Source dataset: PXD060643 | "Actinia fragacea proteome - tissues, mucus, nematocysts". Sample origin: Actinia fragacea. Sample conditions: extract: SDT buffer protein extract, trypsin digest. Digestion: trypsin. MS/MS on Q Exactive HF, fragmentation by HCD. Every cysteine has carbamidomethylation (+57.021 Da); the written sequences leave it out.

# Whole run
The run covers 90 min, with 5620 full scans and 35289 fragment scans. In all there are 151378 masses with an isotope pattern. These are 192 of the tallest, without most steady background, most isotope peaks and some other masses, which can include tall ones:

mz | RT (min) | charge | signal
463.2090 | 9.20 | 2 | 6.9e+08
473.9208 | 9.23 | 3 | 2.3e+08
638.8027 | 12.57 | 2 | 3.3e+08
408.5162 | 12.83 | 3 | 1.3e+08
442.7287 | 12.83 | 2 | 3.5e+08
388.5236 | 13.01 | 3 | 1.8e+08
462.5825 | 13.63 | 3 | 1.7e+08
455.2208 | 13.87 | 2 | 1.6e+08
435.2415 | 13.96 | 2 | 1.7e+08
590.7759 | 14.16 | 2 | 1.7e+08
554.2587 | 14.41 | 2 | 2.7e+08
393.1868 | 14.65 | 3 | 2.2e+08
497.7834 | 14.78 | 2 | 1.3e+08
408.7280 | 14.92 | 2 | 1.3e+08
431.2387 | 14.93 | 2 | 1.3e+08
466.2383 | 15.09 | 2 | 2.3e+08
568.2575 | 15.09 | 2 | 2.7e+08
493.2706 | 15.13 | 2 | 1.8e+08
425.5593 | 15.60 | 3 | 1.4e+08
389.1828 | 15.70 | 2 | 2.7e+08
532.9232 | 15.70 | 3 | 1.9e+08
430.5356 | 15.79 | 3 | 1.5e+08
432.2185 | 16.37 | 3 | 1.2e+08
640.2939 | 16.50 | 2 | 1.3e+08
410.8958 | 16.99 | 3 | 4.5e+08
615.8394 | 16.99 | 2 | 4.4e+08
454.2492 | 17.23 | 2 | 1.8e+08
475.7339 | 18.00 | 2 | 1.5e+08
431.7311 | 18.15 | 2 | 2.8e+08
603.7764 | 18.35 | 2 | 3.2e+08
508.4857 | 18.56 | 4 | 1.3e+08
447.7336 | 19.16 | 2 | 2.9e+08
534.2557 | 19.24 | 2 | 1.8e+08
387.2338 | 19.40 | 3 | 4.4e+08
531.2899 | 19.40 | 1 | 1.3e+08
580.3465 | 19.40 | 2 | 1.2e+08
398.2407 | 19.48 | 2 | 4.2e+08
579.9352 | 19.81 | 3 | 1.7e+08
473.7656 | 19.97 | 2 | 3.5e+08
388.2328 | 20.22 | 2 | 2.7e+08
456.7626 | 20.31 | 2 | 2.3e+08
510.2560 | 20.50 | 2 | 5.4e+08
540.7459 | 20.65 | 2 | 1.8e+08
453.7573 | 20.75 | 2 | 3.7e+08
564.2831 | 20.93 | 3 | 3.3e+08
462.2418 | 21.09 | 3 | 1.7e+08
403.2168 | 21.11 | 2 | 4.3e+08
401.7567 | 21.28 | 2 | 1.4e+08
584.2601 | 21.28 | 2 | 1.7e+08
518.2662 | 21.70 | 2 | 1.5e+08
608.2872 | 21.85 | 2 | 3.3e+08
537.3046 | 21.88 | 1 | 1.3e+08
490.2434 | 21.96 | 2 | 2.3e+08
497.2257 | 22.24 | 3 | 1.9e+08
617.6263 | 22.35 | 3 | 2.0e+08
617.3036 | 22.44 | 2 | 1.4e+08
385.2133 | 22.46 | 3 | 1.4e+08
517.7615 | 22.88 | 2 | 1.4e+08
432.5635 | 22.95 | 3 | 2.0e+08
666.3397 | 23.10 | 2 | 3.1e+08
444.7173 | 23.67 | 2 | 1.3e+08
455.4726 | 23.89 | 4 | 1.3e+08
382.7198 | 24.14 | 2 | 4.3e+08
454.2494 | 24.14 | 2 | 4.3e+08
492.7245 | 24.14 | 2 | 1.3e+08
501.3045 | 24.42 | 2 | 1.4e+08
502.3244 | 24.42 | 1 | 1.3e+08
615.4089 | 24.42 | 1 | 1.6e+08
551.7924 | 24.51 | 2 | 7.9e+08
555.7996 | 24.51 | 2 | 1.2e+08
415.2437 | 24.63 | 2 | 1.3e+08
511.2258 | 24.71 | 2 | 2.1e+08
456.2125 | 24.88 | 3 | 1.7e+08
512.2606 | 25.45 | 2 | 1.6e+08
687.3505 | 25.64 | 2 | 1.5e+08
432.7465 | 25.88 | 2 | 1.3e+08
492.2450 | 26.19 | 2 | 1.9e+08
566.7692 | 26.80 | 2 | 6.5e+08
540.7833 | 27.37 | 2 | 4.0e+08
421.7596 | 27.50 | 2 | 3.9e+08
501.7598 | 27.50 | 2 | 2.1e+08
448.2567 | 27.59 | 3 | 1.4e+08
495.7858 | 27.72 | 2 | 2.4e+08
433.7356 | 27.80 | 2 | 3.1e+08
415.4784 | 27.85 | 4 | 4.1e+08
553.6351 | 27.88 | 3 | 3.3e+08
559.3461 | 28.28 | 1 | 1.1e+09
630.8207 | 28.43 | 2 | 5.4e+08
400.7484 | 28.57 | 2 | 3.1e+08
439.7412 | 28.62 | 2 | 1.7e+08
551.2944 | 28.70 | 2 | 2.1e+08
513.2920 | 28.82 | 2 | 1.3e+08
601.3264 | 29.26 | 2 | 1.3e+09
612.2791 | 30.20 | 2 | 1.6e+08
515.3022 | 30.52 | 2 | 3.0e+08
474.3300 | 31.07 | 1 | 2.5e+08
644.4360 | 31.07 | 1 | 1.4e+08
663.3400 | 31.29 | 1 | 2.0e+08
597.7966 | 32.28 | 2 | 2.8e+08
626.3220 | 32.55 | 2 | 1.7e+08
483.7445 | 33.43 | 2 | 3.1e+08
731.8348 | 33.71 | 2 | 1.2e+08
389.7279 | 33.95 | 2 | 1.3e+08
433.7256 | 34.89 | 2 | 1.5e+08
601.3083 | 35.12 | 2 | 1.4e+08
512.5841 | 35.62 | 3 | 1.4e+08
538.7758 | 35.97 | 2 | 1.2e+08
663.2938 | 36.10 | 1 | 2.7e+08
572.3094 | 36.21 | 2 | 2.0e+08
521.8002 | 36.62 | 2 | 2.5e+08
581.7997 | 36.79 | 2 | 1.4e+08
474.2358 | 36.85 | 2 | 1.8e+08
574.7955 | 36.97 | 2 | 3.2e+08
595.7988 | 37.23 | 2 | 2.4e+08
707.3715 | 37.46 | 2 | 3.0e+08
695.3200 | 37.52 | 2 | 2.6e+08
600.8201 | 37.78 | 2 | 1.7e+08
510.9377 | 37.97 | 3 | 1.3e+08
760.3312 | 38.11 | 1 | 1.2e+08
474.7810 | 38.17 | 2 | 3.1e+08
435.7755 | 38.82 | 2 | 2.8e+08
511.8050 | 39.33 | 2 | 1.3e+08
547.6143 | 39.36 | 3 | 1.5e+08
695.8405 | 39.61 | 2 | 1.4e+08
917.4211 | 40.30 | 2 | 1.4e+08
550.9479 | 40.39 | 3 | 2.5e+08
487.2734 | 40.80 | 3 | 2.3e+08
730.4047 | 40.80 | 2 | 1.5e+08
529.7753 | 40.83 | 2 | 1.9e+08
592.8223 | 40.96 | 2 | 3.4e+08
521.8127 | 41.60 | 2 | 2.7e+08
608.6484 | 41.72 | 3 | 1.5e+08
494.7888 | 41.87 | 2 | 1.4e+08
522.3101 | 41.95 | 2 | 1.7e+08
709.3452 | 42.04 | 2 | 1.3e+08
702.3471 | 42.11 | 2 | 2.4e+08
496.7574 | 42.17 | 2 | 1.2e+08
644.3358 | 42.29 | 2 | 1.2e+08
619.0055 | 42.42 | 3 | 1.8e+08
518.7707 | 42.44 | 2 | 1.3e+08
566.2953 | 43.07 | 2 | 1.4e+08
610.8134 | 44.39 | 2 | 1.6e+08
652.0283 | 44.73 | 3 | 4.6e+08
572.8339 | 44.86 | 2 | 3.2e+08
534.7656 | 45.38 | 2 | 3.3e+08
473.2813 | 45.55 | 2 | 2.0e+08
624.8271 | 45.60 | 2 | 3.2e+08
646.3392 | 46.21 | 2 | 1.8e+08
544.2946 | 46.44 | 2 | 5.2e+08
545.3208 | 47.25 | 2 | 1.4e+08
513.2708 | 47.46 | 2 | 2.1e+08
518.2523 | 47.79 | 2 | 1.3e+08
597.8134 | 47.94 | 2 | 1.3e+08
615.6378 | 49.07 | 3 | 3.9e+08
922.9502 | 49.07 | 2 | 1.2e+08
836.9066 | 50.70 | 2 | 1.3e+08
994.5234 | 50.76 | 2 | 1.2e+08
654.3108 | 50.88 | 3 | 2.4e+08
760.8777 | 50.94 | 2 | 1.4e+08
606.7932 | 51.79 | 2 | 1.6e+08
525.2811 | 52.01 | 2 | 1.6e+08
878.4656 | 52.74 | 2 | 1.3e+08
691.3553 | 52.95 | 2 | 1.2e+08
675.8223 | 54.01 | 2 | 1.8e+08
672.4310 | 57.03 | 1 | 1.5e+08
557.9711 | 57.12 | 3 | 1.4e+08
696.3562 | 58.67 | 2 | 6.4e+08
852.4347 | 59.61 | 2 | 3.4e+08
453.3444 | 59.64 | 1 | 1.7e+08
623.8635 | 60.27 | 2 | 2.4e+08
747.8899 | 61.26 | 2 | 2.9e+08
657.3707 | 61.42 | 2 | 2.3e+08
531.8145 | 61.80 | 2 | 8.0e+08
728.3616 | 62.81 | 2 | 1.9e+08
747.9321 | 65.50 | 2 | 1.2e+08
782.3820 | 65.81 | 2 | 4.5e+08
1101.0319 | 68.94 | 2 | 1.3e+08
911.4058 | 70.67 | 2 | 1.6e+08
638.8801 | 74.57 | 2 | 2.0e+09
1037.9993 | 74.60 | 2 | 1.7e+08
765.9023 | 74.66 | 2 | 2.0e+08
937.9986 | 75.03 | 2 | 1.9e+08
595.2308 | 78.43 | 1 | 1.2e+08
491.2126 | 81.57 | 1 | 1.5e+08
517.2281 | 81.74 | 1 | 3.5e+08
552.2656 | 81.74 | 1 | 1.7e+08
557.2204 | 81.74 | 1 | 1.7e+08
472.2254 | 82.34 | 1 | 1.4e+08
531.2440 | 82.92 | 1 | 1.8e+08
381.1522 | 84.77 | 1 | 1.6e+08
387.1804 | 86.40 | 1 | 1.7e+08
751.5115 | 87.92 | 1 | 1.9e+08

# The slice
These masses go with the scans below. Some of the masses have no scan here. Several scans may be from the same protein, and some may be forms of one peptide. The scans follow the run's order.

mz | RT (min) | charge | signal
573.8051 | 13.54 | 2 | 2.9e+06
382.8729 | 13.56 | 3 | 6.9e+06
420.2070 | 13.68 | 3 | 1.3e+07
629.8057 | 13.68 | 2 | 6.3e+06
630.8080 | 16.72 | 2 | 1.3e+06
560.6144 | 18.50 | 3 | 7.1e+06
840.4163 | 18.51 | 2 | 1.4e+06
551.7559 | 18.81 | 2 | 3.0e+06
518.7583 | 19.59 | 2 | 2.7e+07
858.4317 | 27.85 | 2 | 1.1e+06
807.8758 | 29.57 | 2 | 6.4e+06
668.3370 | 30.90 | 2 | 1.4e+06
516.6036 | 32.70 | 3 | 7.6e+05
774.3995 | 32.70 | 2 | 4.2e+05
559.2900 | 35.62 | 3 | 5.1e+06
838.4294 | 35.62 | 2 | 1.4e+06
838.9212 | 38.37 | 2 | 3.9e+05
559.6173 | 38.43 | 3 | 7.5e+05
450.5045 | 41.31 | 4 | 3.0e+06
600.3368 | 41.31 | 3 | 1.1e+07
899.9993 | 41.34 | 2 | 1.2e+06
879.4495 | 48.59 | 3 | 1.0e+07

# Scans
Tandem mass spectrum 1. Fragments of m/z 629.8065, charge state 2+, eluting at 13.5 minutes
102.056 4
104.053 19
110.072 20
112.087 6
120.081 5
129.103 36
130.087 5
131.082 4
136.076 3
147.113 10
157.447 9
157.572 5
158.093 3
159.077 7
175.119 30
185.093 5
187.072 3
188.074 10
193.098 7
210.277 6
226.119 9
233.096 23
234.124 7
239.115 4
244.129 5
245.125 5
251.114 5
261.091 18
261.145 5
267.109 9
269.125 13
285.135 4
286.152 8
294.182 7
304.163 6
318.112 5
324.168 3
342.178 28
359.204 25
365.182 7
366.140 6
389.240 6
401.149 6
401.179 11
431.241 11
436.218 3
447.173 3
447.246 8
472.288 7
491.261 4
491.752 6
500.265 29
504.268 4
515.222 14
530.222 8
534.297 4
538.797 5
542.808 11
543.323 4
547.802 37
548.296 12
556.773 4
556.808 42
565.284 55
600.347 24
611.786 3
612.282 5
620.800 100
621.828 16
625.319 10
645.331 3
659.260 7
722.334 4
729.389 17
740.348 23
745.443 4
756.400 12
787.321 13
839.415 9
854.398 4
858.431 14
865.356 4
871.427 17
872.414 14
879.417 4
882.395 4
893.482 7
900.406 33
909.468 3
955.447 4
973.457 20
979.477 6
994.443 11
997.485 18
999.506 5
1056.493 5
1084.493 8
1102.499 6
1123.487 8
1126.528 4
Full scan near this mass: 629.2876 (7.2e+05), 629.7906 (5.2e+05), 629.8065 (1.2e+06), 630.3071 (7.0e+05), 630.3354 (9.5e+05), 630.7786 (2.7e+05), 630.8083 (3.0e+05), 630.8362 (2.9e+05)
Putative peptide: ERDEEGALPSR (prob. 99%)
Protein: Uncharacterized protein LOC116287130 isoform X1 (LOC116287130, A0A6P8HAV6, Actinia tenebrosa)
Annotation: [(102.06, "a1+"), (112.09, "imm R-NH3"), (158.09, "y1-NH3+"), (175.12, "y1+"), (245.13, "y2-NH3+"), (269.13, "b2-NH3+"), (286.15, "b2+"), (342.18, "y3-NH3+"), (359.20, "y3+"), (401.18, "b3+"), (472.29, "y4+"), (530.22, "b4+"), (543.32, "y5+"), (556.77, "y10-NH3++"), (565.28, "y10++"), (600.35, "y6+"), (620.80, "parent-H2O++"), (659.26, "b5+"), (729.39, "y7+"), (787.32, "b7+"), (858.43, "y8+"), (872.41, "a8+"), (882.40, "b8-H2O+"), (900.41, "b8+"), (955.45, "y9-H2O+"), (973.46, "y9+"), (1056.49, "a10+"), (1084.49, "b10+")]

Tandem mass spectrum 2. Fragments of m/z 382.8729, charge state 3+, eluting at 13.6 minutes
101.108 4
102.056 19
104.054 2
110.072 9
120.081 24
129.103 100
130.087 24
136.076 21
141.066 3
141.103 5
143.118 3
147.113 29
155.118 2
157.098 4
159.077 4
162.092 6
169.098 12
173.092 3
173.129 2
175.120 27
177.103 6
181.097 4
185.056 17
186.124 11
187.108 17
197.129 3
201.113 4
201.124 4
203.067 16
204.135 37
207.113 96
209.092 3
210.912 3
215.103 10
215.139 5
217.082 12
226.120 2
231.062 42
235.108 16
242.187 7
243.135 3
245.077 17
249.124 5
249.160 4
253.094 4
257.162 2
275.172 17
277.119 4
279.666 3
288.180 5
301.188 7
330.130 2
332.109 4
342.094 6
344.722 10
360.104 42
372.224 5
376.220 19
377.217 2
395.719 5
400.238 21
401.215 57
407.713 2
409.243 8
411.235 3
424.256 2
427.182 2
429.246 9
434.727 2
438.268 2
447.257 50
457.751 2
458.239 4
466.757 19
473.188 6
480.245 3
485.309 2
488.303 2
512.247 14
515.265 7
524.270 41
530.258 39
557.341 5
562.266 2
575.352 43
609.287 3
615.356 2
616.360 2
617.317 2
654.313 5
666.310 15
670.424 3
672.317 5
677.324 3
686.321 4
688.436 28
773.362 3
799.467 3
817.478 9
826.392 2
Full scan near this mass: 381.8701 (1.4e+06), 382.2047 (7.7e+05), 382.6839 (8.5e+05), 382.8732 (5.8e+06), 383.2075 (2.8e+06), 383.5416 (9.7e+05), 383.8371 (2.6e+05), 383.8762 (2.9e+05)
Putative peptide: VDDELKATAGK (prob. 99%)
Protein: Uncharacterized protein LOC116287130 isoform X1 (LOC116287130, A0A6P8HAV6, Actinia tenebrosa)
Annotation: [(101.11, "imm K"), (102.06, "imm E"), (129.10, "y1-H2O+"), (130.09, "y1-NH3+"), (147.11, "y1+"), (186.12, "y2-H2O+"), (187.11, "a2+"), (204.14, "y2+"), (215.10, "b2+"), (257.16, "y3-H2O+"), (275.17, "y3+"), (279.67, "y6-NH3++"), (288.18, "y6++"), (301.19, "internal KAT"), (330.13, "b3+"), (342.09, "internal DDE-H2O"), (344.72, "y7++"), (360.10, "internal DDE"), (372.22, "internal KATA"), (376.22, "y4+"), (400.24, "y8-H2O++"), (409.24, "y8++"), (429.25, "y5-H2O+"), (447.26, "y5+"), (457.75, "y9-H2O++"), (458.24, "y9-NH3++"), (466.76, "y9++"), (473.19, "internal DDEL"), (515.27, "y10-H2O++"), (524.27, "y10++"), (557.34, "y6-H2O+"), (575.35, "y6+"), (670.42, "y7-H2O+"), (688.44, "y7+"), (799.47, "y8-H2O+"), (817.48, "y8+")]

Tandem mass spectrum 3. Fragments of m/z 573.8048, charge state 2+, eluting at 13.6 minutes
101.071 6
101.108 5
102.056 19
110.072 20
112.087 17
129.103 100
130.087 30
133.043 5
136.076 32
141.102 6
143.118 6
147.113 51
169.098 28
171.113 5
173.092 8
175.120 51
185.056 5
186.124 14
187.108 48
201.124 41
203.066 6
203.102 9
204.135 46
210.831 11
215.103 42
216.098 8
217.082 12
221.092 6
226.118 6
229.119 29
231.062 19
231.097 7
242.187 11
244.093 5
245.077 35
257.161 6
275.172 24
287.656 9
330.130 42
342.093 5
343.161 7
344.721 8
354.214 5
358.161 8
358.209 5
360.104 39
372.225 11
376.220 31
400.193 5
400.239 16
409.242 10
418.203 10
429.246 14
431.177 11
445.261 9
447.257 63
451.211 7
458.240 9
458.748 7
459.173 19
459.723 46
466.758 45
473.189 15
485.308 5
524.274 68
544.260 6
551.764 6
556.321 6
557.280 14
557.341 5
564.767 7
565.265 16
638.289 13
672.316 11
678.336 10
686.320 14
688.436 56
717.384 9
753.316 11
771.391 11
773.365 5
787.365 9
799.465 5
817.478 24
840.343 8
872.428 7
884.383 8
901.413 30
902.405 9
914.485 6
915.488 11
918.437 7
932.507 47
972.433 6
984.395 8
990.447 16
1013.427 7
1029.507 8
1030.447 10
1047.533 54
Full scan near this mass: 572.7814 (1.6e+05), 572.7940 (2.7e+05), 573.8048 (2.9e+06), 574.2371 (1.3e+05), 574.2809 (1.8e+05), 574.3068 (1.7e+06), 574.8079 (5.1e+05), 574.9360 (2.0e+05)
Same neutral mass as scan 2, in a different charge state and at about the same time. The peaks in common include scan 2's y4+, y5+, y7+, y7++, y8+, y8++, y9++ and y10++.
Putative peptide: VDDELKATAGK (prob. 99%)
Protein: Uncharacterized protein LOC116287130 isoform X1 (LOC116287130, A0A6P8HAV6, Actinia tenebrosa)
Annotation: [(101.11, "imm K"), (102.06, "imm E"), (129.10, "y1-H2O+"), (130.09, "y1-NH3+"), (147.11, "y1+"), (173.09, "internal AT"), (186.12, "y2-H2O+"), (187.11, "a2+"), (203.07, "internal DD-CO"), (204.14, "y2+"), (215.10, "b2+"), (217.08, "internal DE-CO"), (231.06, "internal DD"), (242.19, "internal LK"), (245.08, "internal DE"), (257.16, "y3-H2O+"), (275.17, "y3+"), (330.13, "b3+"), (342.09, "internal DDE-H2O"), (344.72, "y7++"), (358.16, "internal DEL"), (358.21, "y4-H2O+"), (360.10, "internal DDE"), (372.23, "internal KATA"), (376.22, "y4+"), (400.24, "y8-H2O++"), (409.24, "y8++"), (429.25, "y5-H2O+"), (431.18, "a4+"), (447.26, "y5+"), (458.24, "y9-NH3++"), (459.17, "b4+"), (466.76, "y9++"), (473.19, "internal DDEL"), (524.27, "y10++"), (557.34, "y6-H2O+"), (688.44, "y7+"), (771.39, "b7+"), (799.47, "y8-H2O+"), (817.48, "y8+"), (915.49, "y9-NH3+"), (932.51, "y9+"), (1047.53, "y10+")]

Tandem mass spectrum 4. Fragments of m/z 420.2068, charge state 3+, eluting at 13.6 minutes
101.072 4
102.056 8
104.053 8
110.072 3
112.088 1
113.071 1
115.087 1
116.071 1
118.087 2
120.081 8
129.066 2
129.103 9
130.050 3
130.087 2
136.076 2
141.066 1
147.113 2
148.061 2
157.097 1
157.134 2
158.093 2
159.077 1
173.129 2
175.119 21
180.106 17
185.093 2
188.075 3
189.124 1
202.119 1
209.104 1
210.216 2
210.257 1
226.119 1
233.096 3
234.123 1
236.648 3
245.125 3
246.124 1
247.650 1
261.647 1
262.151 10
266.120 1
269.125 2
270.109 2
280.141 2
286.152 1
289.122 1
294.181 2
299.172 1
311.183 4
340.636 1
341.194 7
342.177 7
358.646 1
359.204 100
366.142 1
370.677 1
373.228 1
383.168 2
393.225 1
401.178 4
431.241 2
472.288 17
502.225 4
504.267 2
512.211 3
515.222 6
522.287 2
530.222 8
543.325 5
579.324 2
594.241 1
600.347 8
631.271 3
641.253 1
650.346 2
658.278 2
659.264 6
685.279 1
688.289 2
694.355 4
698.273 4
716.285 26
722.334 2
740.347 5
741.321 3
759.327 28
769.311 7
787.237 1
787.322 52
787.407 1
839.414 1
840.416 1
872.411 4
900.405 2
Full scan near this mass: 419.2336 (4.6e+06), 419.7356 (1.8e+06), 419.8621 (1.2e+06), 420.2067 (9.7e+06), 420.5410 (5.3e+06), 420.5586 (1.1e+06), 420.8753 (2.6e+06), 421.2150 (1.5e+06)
Same neutral mass as scan 1, at another charge and at about the same time. The peaks in common include scan 1's b5+, b7+, b8+, y1+, y3+, y4+, y5+ and y6+.
Putative peptide: ERDEEGALPSR (prob. 99%)
Protein: Uncharacterized protein LOC116287130 isoform X1 (LOC116287130, A0A6P8HAV6, Actinia tenebrosa)
Annotation: [(101.07, "internal GA-CO"), (102.06, "a1+"), (112.09, "imm R-NH3"), (129.07, "internal GA"), (157.10, "internal PS-CO"), (158.09, "y1-NH3+"), (175.12, "y1+"), (180.11, "y3++"), (185.09, "internal PS"), (236.65, "y4++"), (245.13, "y2-NH3+"), (262.15, "y2+"), (269.13, "b2-NH3+"), (286.15, "b2+"), (341.19, "y3-H2O+"), (342.18, "y3-NH3+"), (358.65, "b6++"), (359.20, "y3+"), (383.17, "b3-H2O+"), (401.18, "b3+"), (472.29, "y4+"), (502.23, "a4+"), (512.21, "b4-H2O+"), (530.22, "b4+"), (543.33, "y5+"), (600.35, "y6+"), (631.27, "a5+"), (641.25, "b5-H2O+"), (659.26, "b5+"), (688.29, "a6+"), (698.27, "b6-H2O+"), (716.29, "b6+"), (759.33, "a7+"), (769.31, "b7-H2O+"), (787.32, "b7+"), (840.42, "y8-H2O+"), (872.41, "a8+"), (900.41, "b8+")]

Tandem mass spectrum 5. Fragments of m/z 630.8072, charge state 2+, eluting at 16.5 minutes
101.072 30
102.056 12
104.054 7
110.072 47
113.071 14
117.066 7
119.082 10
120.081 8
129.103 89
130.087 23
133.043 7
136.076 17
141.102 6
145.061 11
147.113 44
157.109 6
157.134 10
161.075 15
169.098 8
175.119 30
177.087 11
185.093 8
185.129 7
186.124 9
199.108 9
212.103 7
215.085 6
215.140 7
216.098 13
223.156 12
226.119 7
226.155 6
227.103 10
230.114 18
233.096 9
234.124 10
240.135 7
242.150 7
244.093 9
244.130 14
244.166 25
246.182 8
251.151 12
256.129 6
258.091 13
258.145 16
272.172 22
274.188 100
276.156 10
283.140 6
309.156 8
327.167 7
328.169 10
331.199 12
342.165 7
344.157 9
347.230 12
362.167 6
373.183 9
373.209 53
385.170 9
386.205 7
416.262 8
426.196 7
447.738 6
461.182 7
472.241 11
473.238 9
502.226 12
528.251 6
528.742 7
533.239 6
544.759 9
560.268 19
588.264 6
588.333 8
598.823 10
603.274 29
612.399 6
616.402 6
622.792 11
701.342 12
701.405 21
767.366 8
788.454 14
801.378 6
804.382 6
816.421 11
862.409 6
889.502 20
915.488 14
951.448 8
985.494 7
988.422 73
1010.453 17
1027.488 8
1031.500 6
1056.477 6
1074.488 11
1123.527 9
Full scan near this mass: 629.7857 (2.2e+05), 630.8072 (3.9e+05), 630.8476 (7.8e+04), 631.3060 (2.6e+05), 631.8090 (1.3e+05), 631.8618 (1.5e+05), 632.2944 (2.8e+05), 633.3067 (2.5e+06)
Putative peptide: TQKDDLPTQGSA (prob. 85%)
Protein: Uncharacterized protein LOC116287130 isoform X1 (LOC116287130, A0A6P8HAV6, Actinia tenebrosa)
Annotation: [(101.07, "imm Q"), (177.09, "y2+"), (212.10, "b2-H2O+"), (216.10, "y3-H2O+"), (230.11, "b2+"), (344.16, "y4-H2O+"), (362.17, "y4+"), (473.24, "b4+"), (560.27, "y6+"), (588.26, "b5+"), (701.34, "b6+"), (1031.50, "y10+")]

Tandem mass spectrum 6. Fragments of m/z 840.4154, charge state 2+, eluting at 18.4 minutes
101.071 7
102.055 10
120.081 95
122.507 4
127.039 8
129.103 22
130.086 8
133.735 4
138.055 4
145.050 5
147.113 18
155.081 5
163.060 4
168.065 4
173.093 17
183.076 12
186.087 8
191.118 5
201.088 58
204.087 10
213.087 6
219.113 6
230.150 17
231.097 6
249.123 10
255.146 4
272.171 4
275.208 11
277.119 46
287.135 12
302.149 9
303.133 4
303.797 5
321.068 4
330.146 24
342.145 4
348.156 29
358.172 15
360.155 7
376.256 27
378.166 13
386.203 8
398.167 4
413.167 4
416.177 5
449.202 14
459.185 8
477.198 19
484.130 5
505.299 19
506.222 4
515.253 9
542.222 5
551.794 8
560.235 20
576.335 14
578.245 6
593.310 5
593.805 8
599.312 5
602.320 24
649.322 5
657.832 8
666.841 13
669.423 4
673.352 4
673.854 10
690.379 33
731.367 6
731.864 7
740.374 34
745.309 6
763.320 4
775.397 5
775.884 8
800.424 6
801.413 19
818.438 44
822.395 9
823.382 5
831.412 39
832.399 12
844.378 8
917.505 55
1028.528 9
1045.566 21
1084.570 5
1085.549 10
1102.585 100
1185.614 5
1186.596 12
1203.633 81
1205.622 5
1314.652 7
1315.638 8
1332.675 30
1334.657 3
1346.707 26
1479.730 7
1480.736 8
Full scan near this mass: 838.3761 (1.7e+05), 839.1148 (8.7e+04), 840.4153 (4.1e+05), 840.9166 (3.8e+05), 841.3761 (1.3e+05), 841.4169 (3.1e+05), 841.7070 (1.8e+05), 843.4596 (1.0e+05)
Putative peptide: EAFETGQVQNAETKK (prob. 99%)
Protein: Uncharacterized protein LOC116287130 isoform X1 (LOC116287130, A0A6P8HAV6, Actinia tenebrosa)
Annotation: [(101.07, "imm Q"), (102.06, "a1+"), (120.08, "imm F"), (129.10, "y1-H2O+"), (130.09, "y1-NH3+"), (147.11, "y1+"), (173.09, "a2+"), (183.08, "b2-H2O+"), (186.09, "internal GQ"), (191.12, "internal AF-CO"), (201.09, "b2+"), (213.09, "internal ET-H2O"), (219.11, "internal AF"), (230.15, "internal TK"), (231.10, "internal ET"), (249.12, "internal FE-CO"), (275.21, "y2+"), (277.12, "internal FE"), (287.14, "internal TGQ"), (330.15, "b3-H2O+"), (348.16, "b3+"), (360.16, "internal FET-H2O"), (376.26, "y3+"), (378.17, "internal FET"), (386.20, "internal TGQV"), (416.18, "internal ETGQ"), (449.20, "a4+"), (459.19, "b4-H2O+"), (477.20, "b4+"), (505.30, "y4+"), (551.79, "y10++"), (560.24, "b5-H2O+"), (576.34, "y5+"), (578.25, "b5+"), (593.31, "y11-H2O++"), (593.81, "y11-NH3++"), (602.32, "y11++"), (657.83, "y12-H2O++"), (666.84, "y12++"), (673.35, "y6-NH3+"), (690.38, "y6+"), (731.37, "y13-H2O++"), (731.86, "y13-NH3++"), (740.37, "y13++"), (745.31, "b7-H2O+"), (763.32, "b7+"), (800.42, "y7-H2O+"), (801.41, "y7-NH3+"), (818.44, "y7+"), (831.41, "parent-H2O++"), (844.38, "b8-H2O+"), (917.51, "y8+"), (1028.53, "y9-NH3+"), (1045.57, "y9+"), (1084.57, "y10-H2O+"), (1085.55, "y10-NH3+"), (1102.59, "y10+"), (1185.61, "y11-H2O+"), (1186.60, "y11-NH3+"), (1203.63, "y11+"), (1314.65, "y12-H2O+"), (1315.64, "y12-NH3+"), (1332.68, "y12+"), (1479.73, "y13+"), (1480.74, "y13+ isotope")]

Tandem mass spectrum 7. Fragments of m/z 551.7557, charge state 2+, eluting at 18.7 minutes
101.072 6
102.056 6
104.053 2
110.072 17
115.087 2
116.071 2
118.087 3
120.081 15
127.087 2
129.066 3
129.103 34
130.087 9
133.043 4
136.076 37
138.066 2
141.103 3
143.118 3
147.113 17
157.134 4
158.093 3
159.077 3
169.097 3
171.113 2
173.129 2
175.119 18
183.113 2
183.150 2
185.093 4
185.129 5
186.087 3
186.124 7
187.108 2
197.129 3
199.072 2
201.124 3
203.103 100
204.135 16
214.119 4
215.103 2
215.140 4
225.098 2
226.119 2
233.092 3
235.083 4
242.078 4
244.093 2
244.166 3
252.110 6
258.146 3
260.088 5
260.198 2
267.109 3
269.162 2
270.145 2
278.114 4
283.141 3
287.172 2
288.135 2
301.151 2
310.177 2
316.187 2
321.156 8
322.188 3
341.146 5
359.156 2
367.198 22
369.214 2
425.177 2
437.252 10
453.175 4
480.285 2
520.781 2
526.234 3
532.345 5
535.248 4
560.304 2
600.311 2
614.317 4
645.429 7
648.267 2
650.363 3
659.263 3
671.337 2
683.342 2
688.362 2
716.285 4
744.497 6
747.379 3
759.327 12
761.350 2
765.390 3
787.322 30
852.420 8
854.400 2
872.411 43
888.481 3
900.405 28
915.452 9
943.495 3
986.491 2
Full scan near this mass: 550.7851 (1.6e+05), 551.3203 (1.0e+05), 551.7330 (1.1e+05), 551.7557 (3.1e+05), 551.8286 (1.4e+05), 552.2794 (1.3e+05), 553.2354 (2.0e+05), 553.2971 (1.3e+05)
Putative peptide: ERDEEGALPS (prob. 35%)
Protein: Uncharacterized protein LOC116287130 isoform X1 (LOC116287130, A0A6P8HAV6, Actinia tenebrosa), if the peptide is right
Annotation: [(102.06, "a1+"), (185.09, "y2-H2O+"), (203.10, "y2+"), (316.19, "y3+"), (369.21, "y4-H2O+"), (659.26, "b5+"), (716.29, "b6+"), (759.33, "a7+"), (787.32, "b7+"), (872.41, "a8+"), (900.41, "b8+")]

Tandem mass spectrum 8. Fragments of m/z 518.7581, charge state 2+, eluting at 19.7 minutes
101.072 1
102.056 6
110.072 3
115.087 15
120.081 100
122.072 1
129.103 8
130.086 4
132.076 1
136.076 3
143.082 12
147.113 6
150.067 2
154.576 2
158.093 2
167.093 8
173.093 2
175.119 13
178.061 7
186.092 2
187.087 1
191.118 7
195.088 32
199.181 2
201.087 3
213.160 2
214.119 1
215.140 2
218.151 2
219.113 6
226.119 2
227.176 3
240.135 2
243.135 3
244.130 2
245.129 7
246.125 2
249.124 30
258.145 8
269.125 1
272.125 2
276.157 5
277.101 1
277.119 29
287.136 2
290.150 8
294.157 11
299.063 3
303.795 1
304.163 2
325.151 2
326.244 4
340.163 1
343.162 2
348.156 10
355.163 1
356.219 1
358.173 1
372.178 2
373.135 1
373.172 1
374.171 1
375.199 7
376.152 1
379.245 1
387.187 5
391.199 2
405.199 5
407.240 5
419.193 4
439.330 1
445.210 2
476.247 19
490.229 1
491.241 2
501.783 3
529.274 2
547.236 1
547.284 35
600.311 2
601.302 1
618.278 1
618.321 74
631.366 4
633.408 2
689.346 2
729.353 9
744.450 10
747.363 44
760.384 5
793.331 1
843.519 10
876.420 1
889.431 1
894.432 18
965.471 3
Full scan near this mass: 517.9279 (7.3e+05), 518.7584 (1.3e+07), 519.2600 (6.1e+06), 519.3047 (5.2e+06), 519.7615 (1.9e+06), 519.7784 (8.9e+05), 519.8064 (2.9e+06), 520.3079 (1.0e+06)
Putative peptide: none found

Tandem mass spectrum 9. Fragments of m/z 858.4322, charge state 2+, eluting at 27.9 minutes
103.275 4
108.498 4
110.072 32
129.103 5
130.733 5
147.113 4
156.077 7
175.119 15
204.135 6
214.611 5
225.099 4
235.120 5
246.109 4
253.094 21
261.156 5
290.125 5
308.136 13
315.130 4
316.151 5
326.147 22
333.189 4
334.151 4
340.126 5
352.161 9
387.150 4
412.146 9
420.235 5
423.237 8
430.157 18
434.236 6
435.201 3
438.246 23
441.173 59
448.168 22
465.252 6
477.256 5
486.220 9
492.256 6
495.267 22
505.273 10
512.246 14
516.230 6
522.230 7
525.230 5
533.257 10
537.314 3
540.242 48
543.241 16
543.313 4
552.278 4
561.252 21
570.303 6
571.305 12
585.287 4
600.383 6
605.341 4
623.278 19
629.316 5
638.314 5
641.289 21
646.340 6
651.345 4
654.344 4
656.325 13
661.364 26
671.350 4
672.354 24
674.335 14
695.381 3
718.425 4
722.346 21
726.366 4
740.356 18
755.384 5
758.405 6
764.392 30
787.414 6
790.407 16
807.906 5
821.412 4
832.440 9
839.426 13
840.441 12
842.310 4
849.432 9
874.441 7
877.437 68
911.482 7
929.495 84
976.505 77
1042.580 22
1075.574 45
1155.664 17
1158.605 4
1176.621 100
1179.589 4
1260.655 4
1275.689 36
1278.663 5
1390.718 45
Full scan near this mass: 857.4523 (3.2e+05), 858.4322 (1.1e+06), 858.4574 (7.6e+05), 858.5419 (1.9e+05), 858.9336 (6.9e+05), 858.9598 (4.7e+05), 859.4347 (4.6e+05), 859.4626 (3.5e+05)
Putative peptide: not identified

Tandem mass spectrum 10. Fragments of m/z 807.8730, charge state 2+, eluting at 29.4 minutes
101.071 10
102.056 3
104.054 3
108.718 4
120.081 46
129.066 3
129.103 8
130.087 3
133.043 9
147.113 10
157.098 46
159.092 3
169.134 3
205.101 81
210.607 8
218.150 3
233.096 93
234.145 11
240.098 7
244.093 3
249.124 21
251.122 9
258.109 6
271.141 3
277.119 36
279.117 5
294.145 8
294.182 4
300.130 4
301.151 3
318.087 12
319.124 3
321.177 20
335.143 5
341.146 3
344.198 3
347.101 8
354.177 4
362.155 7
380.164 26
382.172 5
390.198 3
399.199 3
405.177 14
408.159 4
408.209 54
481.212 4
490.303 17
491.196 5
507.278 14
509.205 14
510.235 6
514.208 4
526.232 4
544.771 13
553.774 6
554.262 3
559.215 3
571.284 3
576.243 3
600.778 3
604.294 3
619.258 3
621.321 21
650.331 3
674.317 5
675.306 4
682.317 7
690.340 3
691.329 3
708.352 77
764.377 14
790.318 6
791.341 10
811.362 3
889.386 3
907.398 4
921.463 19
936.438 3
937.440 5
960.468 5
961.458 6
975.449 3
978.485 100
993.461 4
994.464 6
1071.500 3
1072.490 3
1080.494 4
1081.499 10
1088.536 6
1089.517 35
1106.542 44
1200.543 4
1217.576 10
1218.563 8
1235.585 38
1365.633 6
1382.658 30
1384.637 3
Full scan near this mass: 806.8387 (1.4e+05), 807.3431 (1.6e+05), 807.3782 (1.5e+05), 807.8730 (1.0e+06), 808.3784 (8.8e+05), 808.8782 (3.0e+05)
Putative peptide: TMFEQGNVSNVSSSK (prob. 90%)
Protein: Uncharacterized protein LOC116287130 isoform X1 (LOC116287130, A0A6P8HAV6, Actinia tenebrosa)
Annotation: [(101.07, "imm Q"), (102.06, "imm E"), (104.05, "imm M"), (120.08, "imm F"), (129.10, "y1-H2O+"), (130.09, "y1-NH3+"), (147.11, "y1+"), (205.10, "a2+"), (233.10, "b2+"), (234.15, "y2+"), (240.10, "internal EQ-H2O"), (249.12, "internal FE-CO"), (251.12, "internal MF-CO"), (258.11, "internal EQ"), (271.14, "internal GNV"), (277.12, "internal FE"), (279.12, "internal MF"), (300.13, "internal QGN"), (301.15, "internal NVS"), (321.18, "y3+"), (362.16, "b3-H2O+"), (380.16, "b3+"), (390.20, "y4-H2O+"), (399.20, "internal QGNV"), (405.18, "internal FEQ"), (408.16, "internal MFE"), (408.21, "y4+"), (481.21, "a4+"), (491.20, "b4-H2O+"), (507.28, "y5+"), (509.21, "b4+"), (544.77, "y11-H2O++"), (553.77, "y11++"), (604.29, "y6-NH3+"), (619.26, "b5-H2O+"), (621.32, "y6+"), (690.34, "y7-H2O+"), (691.33, "y7-NH3+"), (708.35, "y7+"), (790.32, "b7-H2O+"), (889.39, "b8-H2O+"), (907.40, "b8+"), (921.46, "y9+"), (960.47, "y10-H2O+"), (961.46, "y10-NH3+"), (978.49, "y10+"), (1088.54, "y11-H2O+"), (1089.52, "y11-NH3+"), (1106.54, "y11+"), (1217.58, "y12-H2O+"), (1218.56, "y12-NH3+"), (1235.59, "y12+"), (1365.63, "y13-NH3+"), (1382.66, "y13+")]

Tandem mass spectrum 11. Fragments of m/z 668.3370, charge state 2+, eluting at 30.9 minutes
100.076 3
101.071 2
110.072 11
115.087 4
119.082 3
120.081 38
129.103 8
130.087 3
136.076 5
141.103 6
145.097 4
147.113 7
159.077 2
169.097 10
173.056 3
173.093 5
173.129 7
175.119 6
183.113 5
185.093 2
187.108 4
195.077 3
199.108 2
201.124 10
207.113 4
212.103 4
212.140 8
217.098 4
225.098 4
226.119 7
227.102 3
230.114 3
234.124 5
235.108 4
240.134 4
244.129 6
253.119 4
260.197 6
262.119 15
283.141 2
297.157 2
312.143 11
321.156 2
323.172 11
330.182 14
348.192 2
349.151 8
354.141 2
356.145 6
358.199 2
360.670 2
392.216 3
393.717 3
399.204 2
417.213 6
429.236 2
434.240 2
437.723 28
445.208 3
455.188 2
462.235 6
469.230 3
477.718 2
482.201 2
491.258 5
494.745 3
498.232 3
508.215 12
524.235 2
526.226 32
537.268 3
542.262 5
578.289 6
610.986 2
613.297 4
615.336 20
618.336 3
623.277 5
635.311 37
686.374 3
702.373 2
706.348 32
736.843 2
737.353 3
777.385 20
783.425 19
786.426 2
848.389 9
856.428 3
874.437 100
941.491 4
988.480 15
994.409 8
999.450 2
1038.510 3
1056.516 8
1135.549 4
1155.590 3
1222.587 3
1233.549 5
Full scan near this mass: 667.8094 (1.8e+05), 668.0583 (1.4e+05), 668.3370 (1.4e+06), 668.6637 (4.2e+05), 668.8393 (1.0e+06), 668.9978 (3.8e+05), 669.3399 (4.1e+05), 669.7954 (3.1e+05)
Putative peptide: LSFNPAAGSSSAAR (prob. 99%)
Protein: Uncharacterized protein LOC116287130 isoform X1 (LOC116287130, A0A6P8HAV6, Actinia tenebrosa)
Annotation: [(120.08, "imm F"), (141.10, "internal PA-CO"), (159.08, "internal SA"), (169.10, "internal PA"), (173.13, "a2+"), (175.12, "y1+"), (183.11, "b2-H2O+"), (201.12, "b2+"), (207.11, "internal SF-CO"), (212.10, "internal NP"), (217.10, "internal SF-H2O"), (230.11, "internal SAA"), (234.12, "internal FN-CO"), (235.11, "internal SF"), (240.13, "internal PAA"), (262.12, "internal FN"), (283.14, "internal NPA"), (297.16, "internal PAAG"), (330.18, "b3-H2O+"), (348.19, "b3+"), (349.15, "internal SFN"), (434.24, "a4+"), (437.72, "y10++"), (445.21, "b4-NH3+"), (462.24, "b4+"), (491.26, "y5+"), (494.75, "y11++"), (542.26, "b5-NH3+"), (578.29, "y6+"), (613.30, "b6-NH3+"), (635.31, "y7+"), (706.35, "y8+"), (777.39, "y9+"), (856.43, "y10-H2O+"), (874.44, "y10+"), (988.48, "y11+"), (1135.55, "y12+"), (1222.59, "y13+")]

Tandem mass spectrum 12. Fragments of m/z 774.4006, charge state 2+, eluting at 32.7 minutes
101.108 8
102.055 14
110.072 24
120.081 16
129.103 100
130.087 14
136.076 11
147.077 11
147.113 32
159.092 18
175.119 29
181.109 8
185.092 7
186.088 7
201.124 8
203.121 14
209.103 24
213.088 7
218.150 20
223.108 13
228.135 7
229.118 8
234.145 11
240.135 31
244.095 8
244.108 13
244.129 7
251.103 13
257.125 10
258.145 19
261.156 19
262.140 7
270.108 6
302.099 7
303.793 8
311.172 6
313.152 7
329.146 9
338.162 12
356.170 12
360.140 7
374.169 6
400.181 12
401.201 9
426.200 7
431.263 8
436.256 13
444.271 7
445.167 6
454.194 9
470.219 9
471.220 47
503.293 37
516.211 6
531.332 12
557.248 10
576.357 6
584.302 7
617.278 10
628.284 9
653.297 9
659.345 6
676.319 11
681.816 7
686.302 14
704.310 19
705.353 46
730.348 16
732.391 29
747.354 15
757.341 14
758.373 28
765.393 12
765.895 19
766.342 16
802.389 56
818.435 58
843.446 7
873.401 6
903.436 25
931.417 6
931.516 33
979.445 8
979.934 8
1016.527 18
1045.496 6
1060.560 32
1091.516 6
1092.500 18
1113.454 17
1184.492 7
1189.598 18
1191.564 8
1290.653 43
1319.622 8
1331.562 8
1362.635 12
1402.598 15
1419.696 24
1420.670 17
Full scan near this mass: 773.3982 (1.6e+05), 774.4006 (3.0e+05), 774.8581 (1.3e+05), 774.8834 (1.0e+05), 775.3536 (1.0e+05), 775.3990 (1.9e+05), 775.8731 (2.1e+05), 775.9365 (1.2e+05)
Putative peptide: KETEEILSDSGLAR (prob. 99%)
Protein: Uncharacterized protein LOC116287130 isoform X1 (LOC116287130, A0A6P8HAV6, Actinia tenebrosa)
Annotation: [(101.11, "a1+"), (102.06, "imm E"), (175.12, "y1+"), (240.14, "b2-H2O+"), (258.15, "b2+"), (360.14, "internal ETE"), (470.22, "b4-H2O+"), (503.29, "y5+"), (617.28, "b5+"), (705.35, "y7+"), (765.39, "parent-H2O++"), (765.90, "parent-H2O++ isotope"), (818.44, "y8+"), (843.45, "b7+"), (931.52, "y9+"), (1045.50, "b9+"), (1060.56, "y10+"), (1189.60, "y11+"), (1290.65, "y12+"), (1419.70, "y13+")]

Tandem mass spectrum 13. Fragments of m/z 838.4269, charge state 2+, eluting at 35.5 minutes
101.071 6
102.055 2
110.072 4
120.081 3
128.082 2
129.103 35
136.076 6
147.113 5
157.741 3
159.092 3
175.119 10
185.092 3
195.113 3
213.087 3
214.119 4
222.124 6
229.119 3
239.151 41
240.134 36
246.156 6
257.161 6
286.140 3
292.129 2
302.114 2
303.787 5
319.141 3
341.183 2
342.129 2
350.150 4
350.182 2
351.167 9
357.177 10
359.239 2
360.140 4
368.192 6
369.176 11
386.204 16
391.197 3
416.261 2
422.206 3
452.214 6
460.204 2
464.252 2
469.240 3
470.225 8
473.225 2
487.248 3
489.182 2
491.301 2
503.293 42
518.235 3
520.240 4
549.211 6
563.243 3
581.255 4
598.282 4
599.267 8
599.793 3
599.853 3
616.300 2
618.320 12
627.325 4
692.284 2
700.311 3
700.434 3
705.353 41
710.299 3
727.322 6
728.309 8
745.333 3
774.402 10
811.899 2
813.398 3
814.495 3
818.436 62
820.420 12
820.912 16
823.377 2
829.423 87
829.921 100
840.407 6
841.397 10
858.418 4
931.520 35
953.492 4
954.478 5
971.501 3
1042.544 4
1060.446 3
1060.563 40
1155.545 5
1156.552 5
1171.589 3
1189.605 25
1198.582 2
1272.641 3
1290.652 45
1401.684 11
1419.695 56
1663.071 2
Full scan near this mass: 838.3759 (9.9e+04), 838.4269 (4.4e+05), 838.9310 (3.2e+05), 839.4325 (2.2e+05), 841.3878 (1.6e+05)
Compared with scan 12, this peptide measures about 128.05 Da heavier. The peaks in common include scan 12's y5+, y7+, y8+, y9+, y10+, y11+, y12+ and y13+. Shifted by that mass: scan 12's b2+ to 386.20 (b3+ here), b5+ to 745.33 (b6+ here), b7+ to 971.50 (b8+ here).
Putative peptide: QKETEEILSDSGLAR (prob. 99%)
Protein: Uncharacterized protein LOC116287130 isoform X1 (LOC116287130, A0A6P8HAV6, Actinia tenebrosa)
Annotation: [(101.07, "a1+"), (102.06, "imm E"), (175.12, "y1+"), (239.15, "b2-H2O+"), (240.13, "b2-NH3+"), (246.16, "y2+"), (257.16, "b2+"), (342.13, "internal ETE-H2O"), (359.24, "y3+"), (360.14, "internal ETE"), (368.19, "b3-H2O+"), (369.18, "b3-NH3+"), (386.20, "b3+"), (416.26, "y4+"), (469.24, "b4-H2O+"), (470.23, "b4-NH3+"), (473.23, "internal TEEI"), (487.25, "b4+"), (489.18, "internal ETEE"), (503.29, "y5+"), (598.28, "b5-H2O+"), (599.27, "b5-NH3+"), (616.30, "b5+"), (618.32, "y6+"), (705.35, "y7+"), (727.32, "b6-H2O+"), (728.31, "b6-NH3+"), (745.33, "b6+"), (774.40, "y14++"), (818.44, "y8+"), (829.42, "parent-H2O++"), (829.92, "parent-NH3++"), (840.41, "b7-H2O+"), (841.40, "b7-NH3+"), (858.42, "b7+"), (931.52, "y9+"), (953.49, "b8-H2O+"), (954.48, "b8-NH3+"), (971.50, "b8+"), (1042.54, "y10-H2O+"), (1060.56, "y10+"), (1155.55, "b10-H2O+"), (1156.55, "b10-H2O+ isotope"), (1171.59, "y11-H2O+"), (1189.61, "y11+"), (1272.64, "y12-H2O+"), (1290.65, "y12+"), (1401.68, "y13-H2O+"), (1419.70, "y13+")]

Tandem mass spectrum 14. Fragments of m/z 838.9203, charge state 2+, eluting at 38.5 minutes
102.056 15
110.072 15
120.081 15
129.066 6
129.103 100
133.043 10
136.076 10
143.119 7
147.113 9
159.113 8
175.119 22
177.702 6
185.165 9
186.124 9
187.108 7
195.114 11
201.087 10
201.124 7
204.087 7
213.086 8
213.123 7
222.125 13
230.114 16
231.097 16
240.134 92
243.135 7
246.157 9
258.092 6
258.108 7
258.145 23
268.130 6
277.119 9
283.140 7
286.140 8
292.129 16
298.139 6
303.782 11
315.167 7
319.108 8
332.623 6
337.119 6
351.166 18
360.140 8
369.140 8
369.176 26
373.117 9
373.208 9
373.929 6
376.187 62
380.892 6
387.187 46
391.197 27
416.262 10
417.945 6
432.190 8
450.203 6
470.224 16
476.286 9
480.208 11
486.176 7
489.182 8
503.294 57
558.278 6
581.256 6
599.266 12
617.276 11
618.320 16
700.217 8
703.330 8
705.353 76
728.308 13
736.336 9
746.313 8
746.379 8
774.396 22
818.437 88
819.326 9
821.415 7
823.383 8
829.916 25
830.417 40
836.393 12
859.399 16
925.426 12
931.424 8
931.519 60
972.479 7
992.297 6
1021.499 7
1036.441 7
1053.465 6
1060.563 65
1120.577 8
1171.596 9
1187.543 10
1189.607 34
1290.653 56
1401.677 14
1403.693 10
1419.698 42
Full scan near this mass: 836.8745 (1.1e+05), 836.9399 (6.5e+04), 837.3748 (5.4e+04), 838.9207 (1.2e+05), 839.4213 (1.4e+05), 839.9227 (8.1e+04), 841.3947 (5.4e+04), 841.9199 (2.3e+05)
Against scan 13, this peptide measures about 0.99 Da heavier. Recurring here: that scan's y7+, y8+, y9+, y10+, y11+, y12+, y13+ and y14++. Shifted by that mass: scan 13's b2+ to 258.15, b3+ to 387.19, b5+ to 617.28, b6+ to 746.31, b7+ to 859.40.
Putative peptide: Q[+0.9840]KETEEILSDSGLAR (prob. 99%)
Protein: Uncharacterized protein LOC116287130 isoform X1 (LOC116287130, A0A6P8HAV6, Actinia tenebrosa)
Annotation: [(102.06, "a1+"), (175.12, "y1+"), (201.12, "internal LS"), (213.09, "internal ET-H2O"), (231.10, "internal ET"), (240.13, "b2-H2O+"), (243.14, "internal EI"), (246.16, "y2+"), (258.15, "b2+"), (360.14, "internal ETE"), (369.18, "b3-H2O+"), (387.19, "b3+"), (416.26, "y4+"), (470.22, "b4-H2O+"), (489.18, "internal ETEE"), (503.29, "y5+"), (599.27, "b5-H2O+"), (617.28, "b5+"), (618.32, "y6+"), (705.35, "y7+"), (728.31, "b6-H2O+"), (746.31, "b6+"), (774.40, "y14++"), (818.44, "y8+"), (829.92, "parent-H2O++"), (830.42, "parent-H2O++ isotope"), (859.40, "b7+"), (931.52, "y9+"), (972.48, "b8+"), (1060.56, "y10+"), (1171.60, "y11-H2O+"), (1189.61, "y11+"), (1290.65, "y12+"), (1401.68, "y13-H2O+"), (1419.70, "y13+")]

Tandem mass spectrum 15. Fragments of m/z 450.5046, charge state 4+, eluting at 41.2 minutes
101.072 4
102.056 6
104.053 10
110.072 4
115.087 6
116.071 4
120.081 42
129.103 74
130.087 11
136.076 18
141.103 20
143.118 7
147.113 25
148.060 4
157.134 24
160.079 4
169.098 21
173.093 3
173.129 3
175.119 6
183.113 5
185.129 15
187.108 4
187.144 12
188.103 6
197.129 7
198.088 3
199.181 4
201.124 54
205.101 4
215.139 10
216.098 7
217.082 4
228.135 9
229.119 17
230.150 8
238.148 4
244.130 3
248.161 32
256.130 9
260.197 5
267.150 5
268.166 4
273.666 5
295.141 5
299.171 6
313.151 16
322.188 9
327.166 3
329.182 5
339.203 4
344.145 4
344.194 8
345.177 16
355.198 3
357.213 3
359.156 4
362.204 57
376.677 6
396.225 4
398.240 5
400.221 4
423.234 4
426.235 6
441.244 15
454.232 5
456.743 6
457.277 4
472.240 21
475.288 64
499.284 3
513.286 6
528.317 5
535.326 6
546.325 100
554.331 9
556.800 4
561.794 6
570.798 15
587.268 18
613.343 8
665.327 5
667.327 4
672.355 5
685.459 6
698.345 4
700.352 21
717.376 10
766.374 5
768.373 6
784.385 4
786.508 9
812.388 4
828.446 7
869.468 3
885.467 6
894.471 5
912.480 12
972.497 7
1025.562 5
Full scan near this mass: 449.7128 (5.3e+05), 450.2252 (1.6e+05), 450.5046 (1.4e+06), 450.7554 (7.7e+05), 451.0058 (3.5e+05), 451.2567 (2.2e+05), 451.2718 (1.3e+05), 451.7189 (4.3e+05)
Putative peptide: DLKDDIKPASGLALNTK (prob. 99%)
Protein: Uncharacterized protein LOC116287130 isoform X1 (LOC116287130, A0A6P8HAV6, Actinia tenebrosa)
Annotation: [(116.07, "y2-NH3++"), (129.10, "y1-H2O+"), (130.09, "y1-NH3+"), (141.10, "internal PA-CO"), (147.11, "y1+"), (157.13, "internal LA-CO"), (169.10, "internal PA"), (173.09, "y3-NH3++"), (185.13, "internal LA"), (188.10, "internal NT-CO"), (198.09, "internal NT-H2O"), (201.12, "a2+"), (216.10, "internal NT"), (228.14, "internal LN"), (229.12, "b2+"), (230.15, "y2-H2O+"), (238.15, "y4++"), (244.13, "internal KD"), (248.16, "y2+"), (256.13, "internal PAS"), (273.67, "y5++"), (299.17, "internal ALN"), (313.15, "internal PASG"), (329.18, "internal LNT"), (339.20, "b3-H2O+"), (344.15, "internal DDI"), (344.19, "y3-H2O+"), (345.18, "y3-NH3+"), (357.21, "b3+"), (359.16, "internal KDD"), (362.20, "y3+"), (400.22, "internal ALNT"), (426.24, "internal PASGL"), (454.23, "b4-H2O+"), (457.28, "y4-H2O+"), (472.24, "b4+"), (475.29, "y4+"), (528.32, "y5-H2O+"), (546.33, "y5+"), (561.79, "b11-H2O++"), (570.80, "b11++"), (587.27, "b5+"), (672.36, "a6+"), (700.35, "b6+"), (828.45, "b7+")]

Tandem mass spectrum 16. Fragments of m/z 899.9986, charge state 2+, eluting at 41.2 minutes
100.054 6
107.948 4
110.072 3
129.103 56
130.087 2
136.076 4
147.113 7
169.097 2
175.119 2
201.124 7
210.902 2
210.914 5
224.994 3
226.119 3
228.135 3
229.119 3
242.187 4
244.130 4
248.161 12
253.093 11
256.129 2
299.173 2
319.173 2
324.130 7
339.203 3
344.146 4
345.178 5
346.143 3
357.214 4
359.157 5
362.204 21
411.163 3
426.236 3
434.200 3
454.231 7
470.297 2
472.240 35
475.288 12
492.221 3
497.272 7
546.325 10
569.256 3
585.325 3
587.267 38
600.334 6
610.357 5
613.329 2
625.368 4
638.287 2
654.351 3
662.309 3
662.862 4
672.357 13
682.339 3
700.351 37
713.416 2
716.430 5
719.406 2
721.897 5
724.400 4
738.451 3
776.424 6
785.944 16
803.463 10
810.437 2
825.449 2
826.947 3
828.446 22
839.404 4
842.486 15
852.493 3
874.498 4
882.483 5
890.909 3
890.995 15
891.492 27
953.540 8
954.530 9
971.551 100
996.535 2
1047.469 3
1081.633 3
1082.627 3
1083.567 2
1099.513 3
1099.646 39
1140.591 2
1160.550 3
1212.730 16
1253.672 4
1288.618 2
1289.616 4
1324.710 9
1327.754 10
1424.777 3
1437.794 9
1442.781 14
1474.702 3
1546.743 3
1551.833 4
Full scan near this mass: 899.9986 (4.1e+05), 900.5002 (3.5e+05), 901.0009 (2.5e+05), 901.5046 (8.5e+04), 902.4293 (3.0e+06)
Same neutral mass as scan 15, in a different charge state and at about the same time. Recurring here: scan 15's b5+, b6+, b7+, y1+, y2+, y3+, y4+ and y5+.
Putative peptide: DLKDDIKPASGLALNTK (prob. 99%)
Protein: Uncharacterized protein LOC116287130 isoform X1 (LOC116287130, A0A6P8HAV6, Actinia tenebrosa)
Annotation: [(129.10, "y1-H2O+"), (130.09, "y1-NH3+"), (147.11, "y1+"), (169.10, "internal PA"), (201.12, "a2+"), (228.14, "internal LN"), (229.12, "b2+"), (242.19, "internal LK"), (244.13, "internal KD"), (248.16, "y2+"), (256.13, "internal PAS"), (299.17, "internal ALN"), (339.20, "b3-H2O+"), (344.15, "internal DDI"), (345.18, "y3-NH3+"), (357.21, "b3+"), (359.16, "internal KDD"), (362.20, "y3+"), (426.24, "internal PASGL"), (454.23, "b4-H2O+"), (472.24, "b4+"), (475.29, "y4+"), (497.27, "internal PASGLA"), (546.33, "y5+"), (569.26, "b5-H2O+"), (587.27, "b5+"), (654.35, "b13-NH3++"), (662.86, "b13++"), (672.36, "a6+"), (682.34, "b6-H2O+"), (700.35, "b6+"), (716.43, "y7+"), (719.41, "b14++"), (721.90, "y14++"), (776.42, "b15++"), (785.94, "y15++"), (803.46, "y8+"), (810.44, "b7-H2O+"), (826.95, "b16++"), (828.45, "b7+"), (842.49, "y16++"), (874.50, "y9+"), (891.00, "parent-H2O++"), (891.49, "parent-NH3++"), (953.54, "y10-H2O+"), (954.53, "y10-NH3+"), (971.55, "y10+"), (996.54, "b9+"), (1081.63, "y11-H2O+"), (1082.63, "y11-NH3+"), (1083.57, "b10+"), (1099.65, "y11+"), (1140.59, "b11+"), (1212.73, "y12+"), (1253.67, "b12+"), (1324.71, "b13+"), (1327.75, "y13+"), (1424.78, "y14-H2O+"), (1437.79, "b14+"), (1442.78, "y14+"), (1551.83, "b15+")]

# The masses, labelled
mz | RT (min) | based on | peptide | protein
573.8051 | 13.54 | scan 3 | VDDELKATAGK | Uncharacterized protein LOC116287130 isoform X1 (A0A6P8HAV6)
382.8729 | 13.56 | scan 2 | VDDELKATAGK | Uncharacterized protein LOC116287130 isoform X1 (A0A6P8HAV6)
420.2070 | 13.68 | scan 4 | ERDEEGALPSR | Uncharacterized protein LOC116287130 isoform X1 (A0A6P8HAV6)
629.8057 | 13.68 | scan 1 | ERDEEGALPSR | Uncharacterized protein LOC116287130 isoform X1 (A0A6P8HAV6)
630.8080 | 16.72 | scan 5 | TQKDDLPTQGSA | Uncharacterized protein LOC116287130 isoform X1 (A0A6P8HAV6)
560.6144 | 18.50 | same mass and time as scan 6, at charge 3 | EAFETGQVQNAETKK | Uncharacterized protein LOC116287130 isoform X1 (A0A6P8HAV6)
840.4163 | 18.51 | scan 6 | EAFETGQVQNAETKK | Uncharacterized protein LOC116287130 isoform X1 (A0A6P8HAV6)
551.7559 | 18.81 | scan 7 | ERDEEGALPS (only a guess) | Uncharacterized protein LOC116287130 isoform X1 (A0A6P8HAV6), if the peptide is right
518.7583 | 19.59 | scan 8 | unassigned | -
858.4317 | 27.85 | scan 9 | unassigned | -
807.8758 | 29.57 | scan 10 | TMFEQGNVSNVSSSK | Uncharacterized protein LOC116287130 isoform X1 (A0A6P8HAV6)
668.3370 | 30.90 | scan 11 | LSFNPAAGSSSAAR | Uncharacterized protein LOC116287130 isoform X1 (A0A6P8HAV6)
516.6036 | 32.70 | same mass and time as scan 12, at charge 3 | KETEEILSDSGLAR | Uncharacterized protein LOC116287130 isoform X1 (A0A6P8HAV6)
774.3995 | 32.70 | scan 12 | KETEEILSDSGLAR | Uncharacterized protein LOC116287130 isoform X1 (A0A6P8HAV6)
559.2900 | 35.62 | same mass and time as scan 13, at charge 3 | QKETEEILSDSGLAR | Uncharacterized protein LOC116287130 isoform X1 (A0A6P8HAV6)
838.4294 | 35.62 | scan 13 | QKETEEILSDSGLAR | Uncharacterized protein LOC116287130 isoform X1 (A0A6P8HAV6)
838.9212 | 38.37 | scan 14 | Q[+0.9840]KETEEILSDSGLAR | Uncharacterized protein LOC116287130 isoform X1 (A0A6P8HAV6)
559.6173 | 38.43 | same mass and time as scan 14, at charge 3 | Q[+0.9840]KETEEILSDSGLAR | Uncharacterized protein LOC116287130 isoform X1 (A0A6P8HAV6)
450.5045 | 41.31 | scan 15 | DLKDDIKPASGLALNTK | Uncharacterized protein LOC116287130 isoform X1 (A0A6P8HAV6)
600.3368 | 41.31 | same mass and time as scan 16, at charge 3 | DLKDDIKPASGLALNTK | Uncharacterized protein LOC116287130 isoform X1 (A0A6P8HAV6)
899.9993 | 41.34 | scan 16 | DLKDDIKPASGLALNTK | Uncharacterized protein LOC116287130 isoform X1 (A0A6P8HAV6)
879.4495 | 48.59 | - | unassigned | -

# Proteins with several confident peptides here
- Scans 1, 2, 3, 4, 5, 6, 10, 11, 12, 13, 14, 15 and 16: 9 peptides of Uncharacterized protein LOC116287130 isoform X1 (LOC116287130, A0A6P8HAV6, Actinia tenebrosa). These scans cover residues 158-215, 307-320, 334-348, 368-379 and 433-443 of its 892 residues. Scan 7 may belong here too.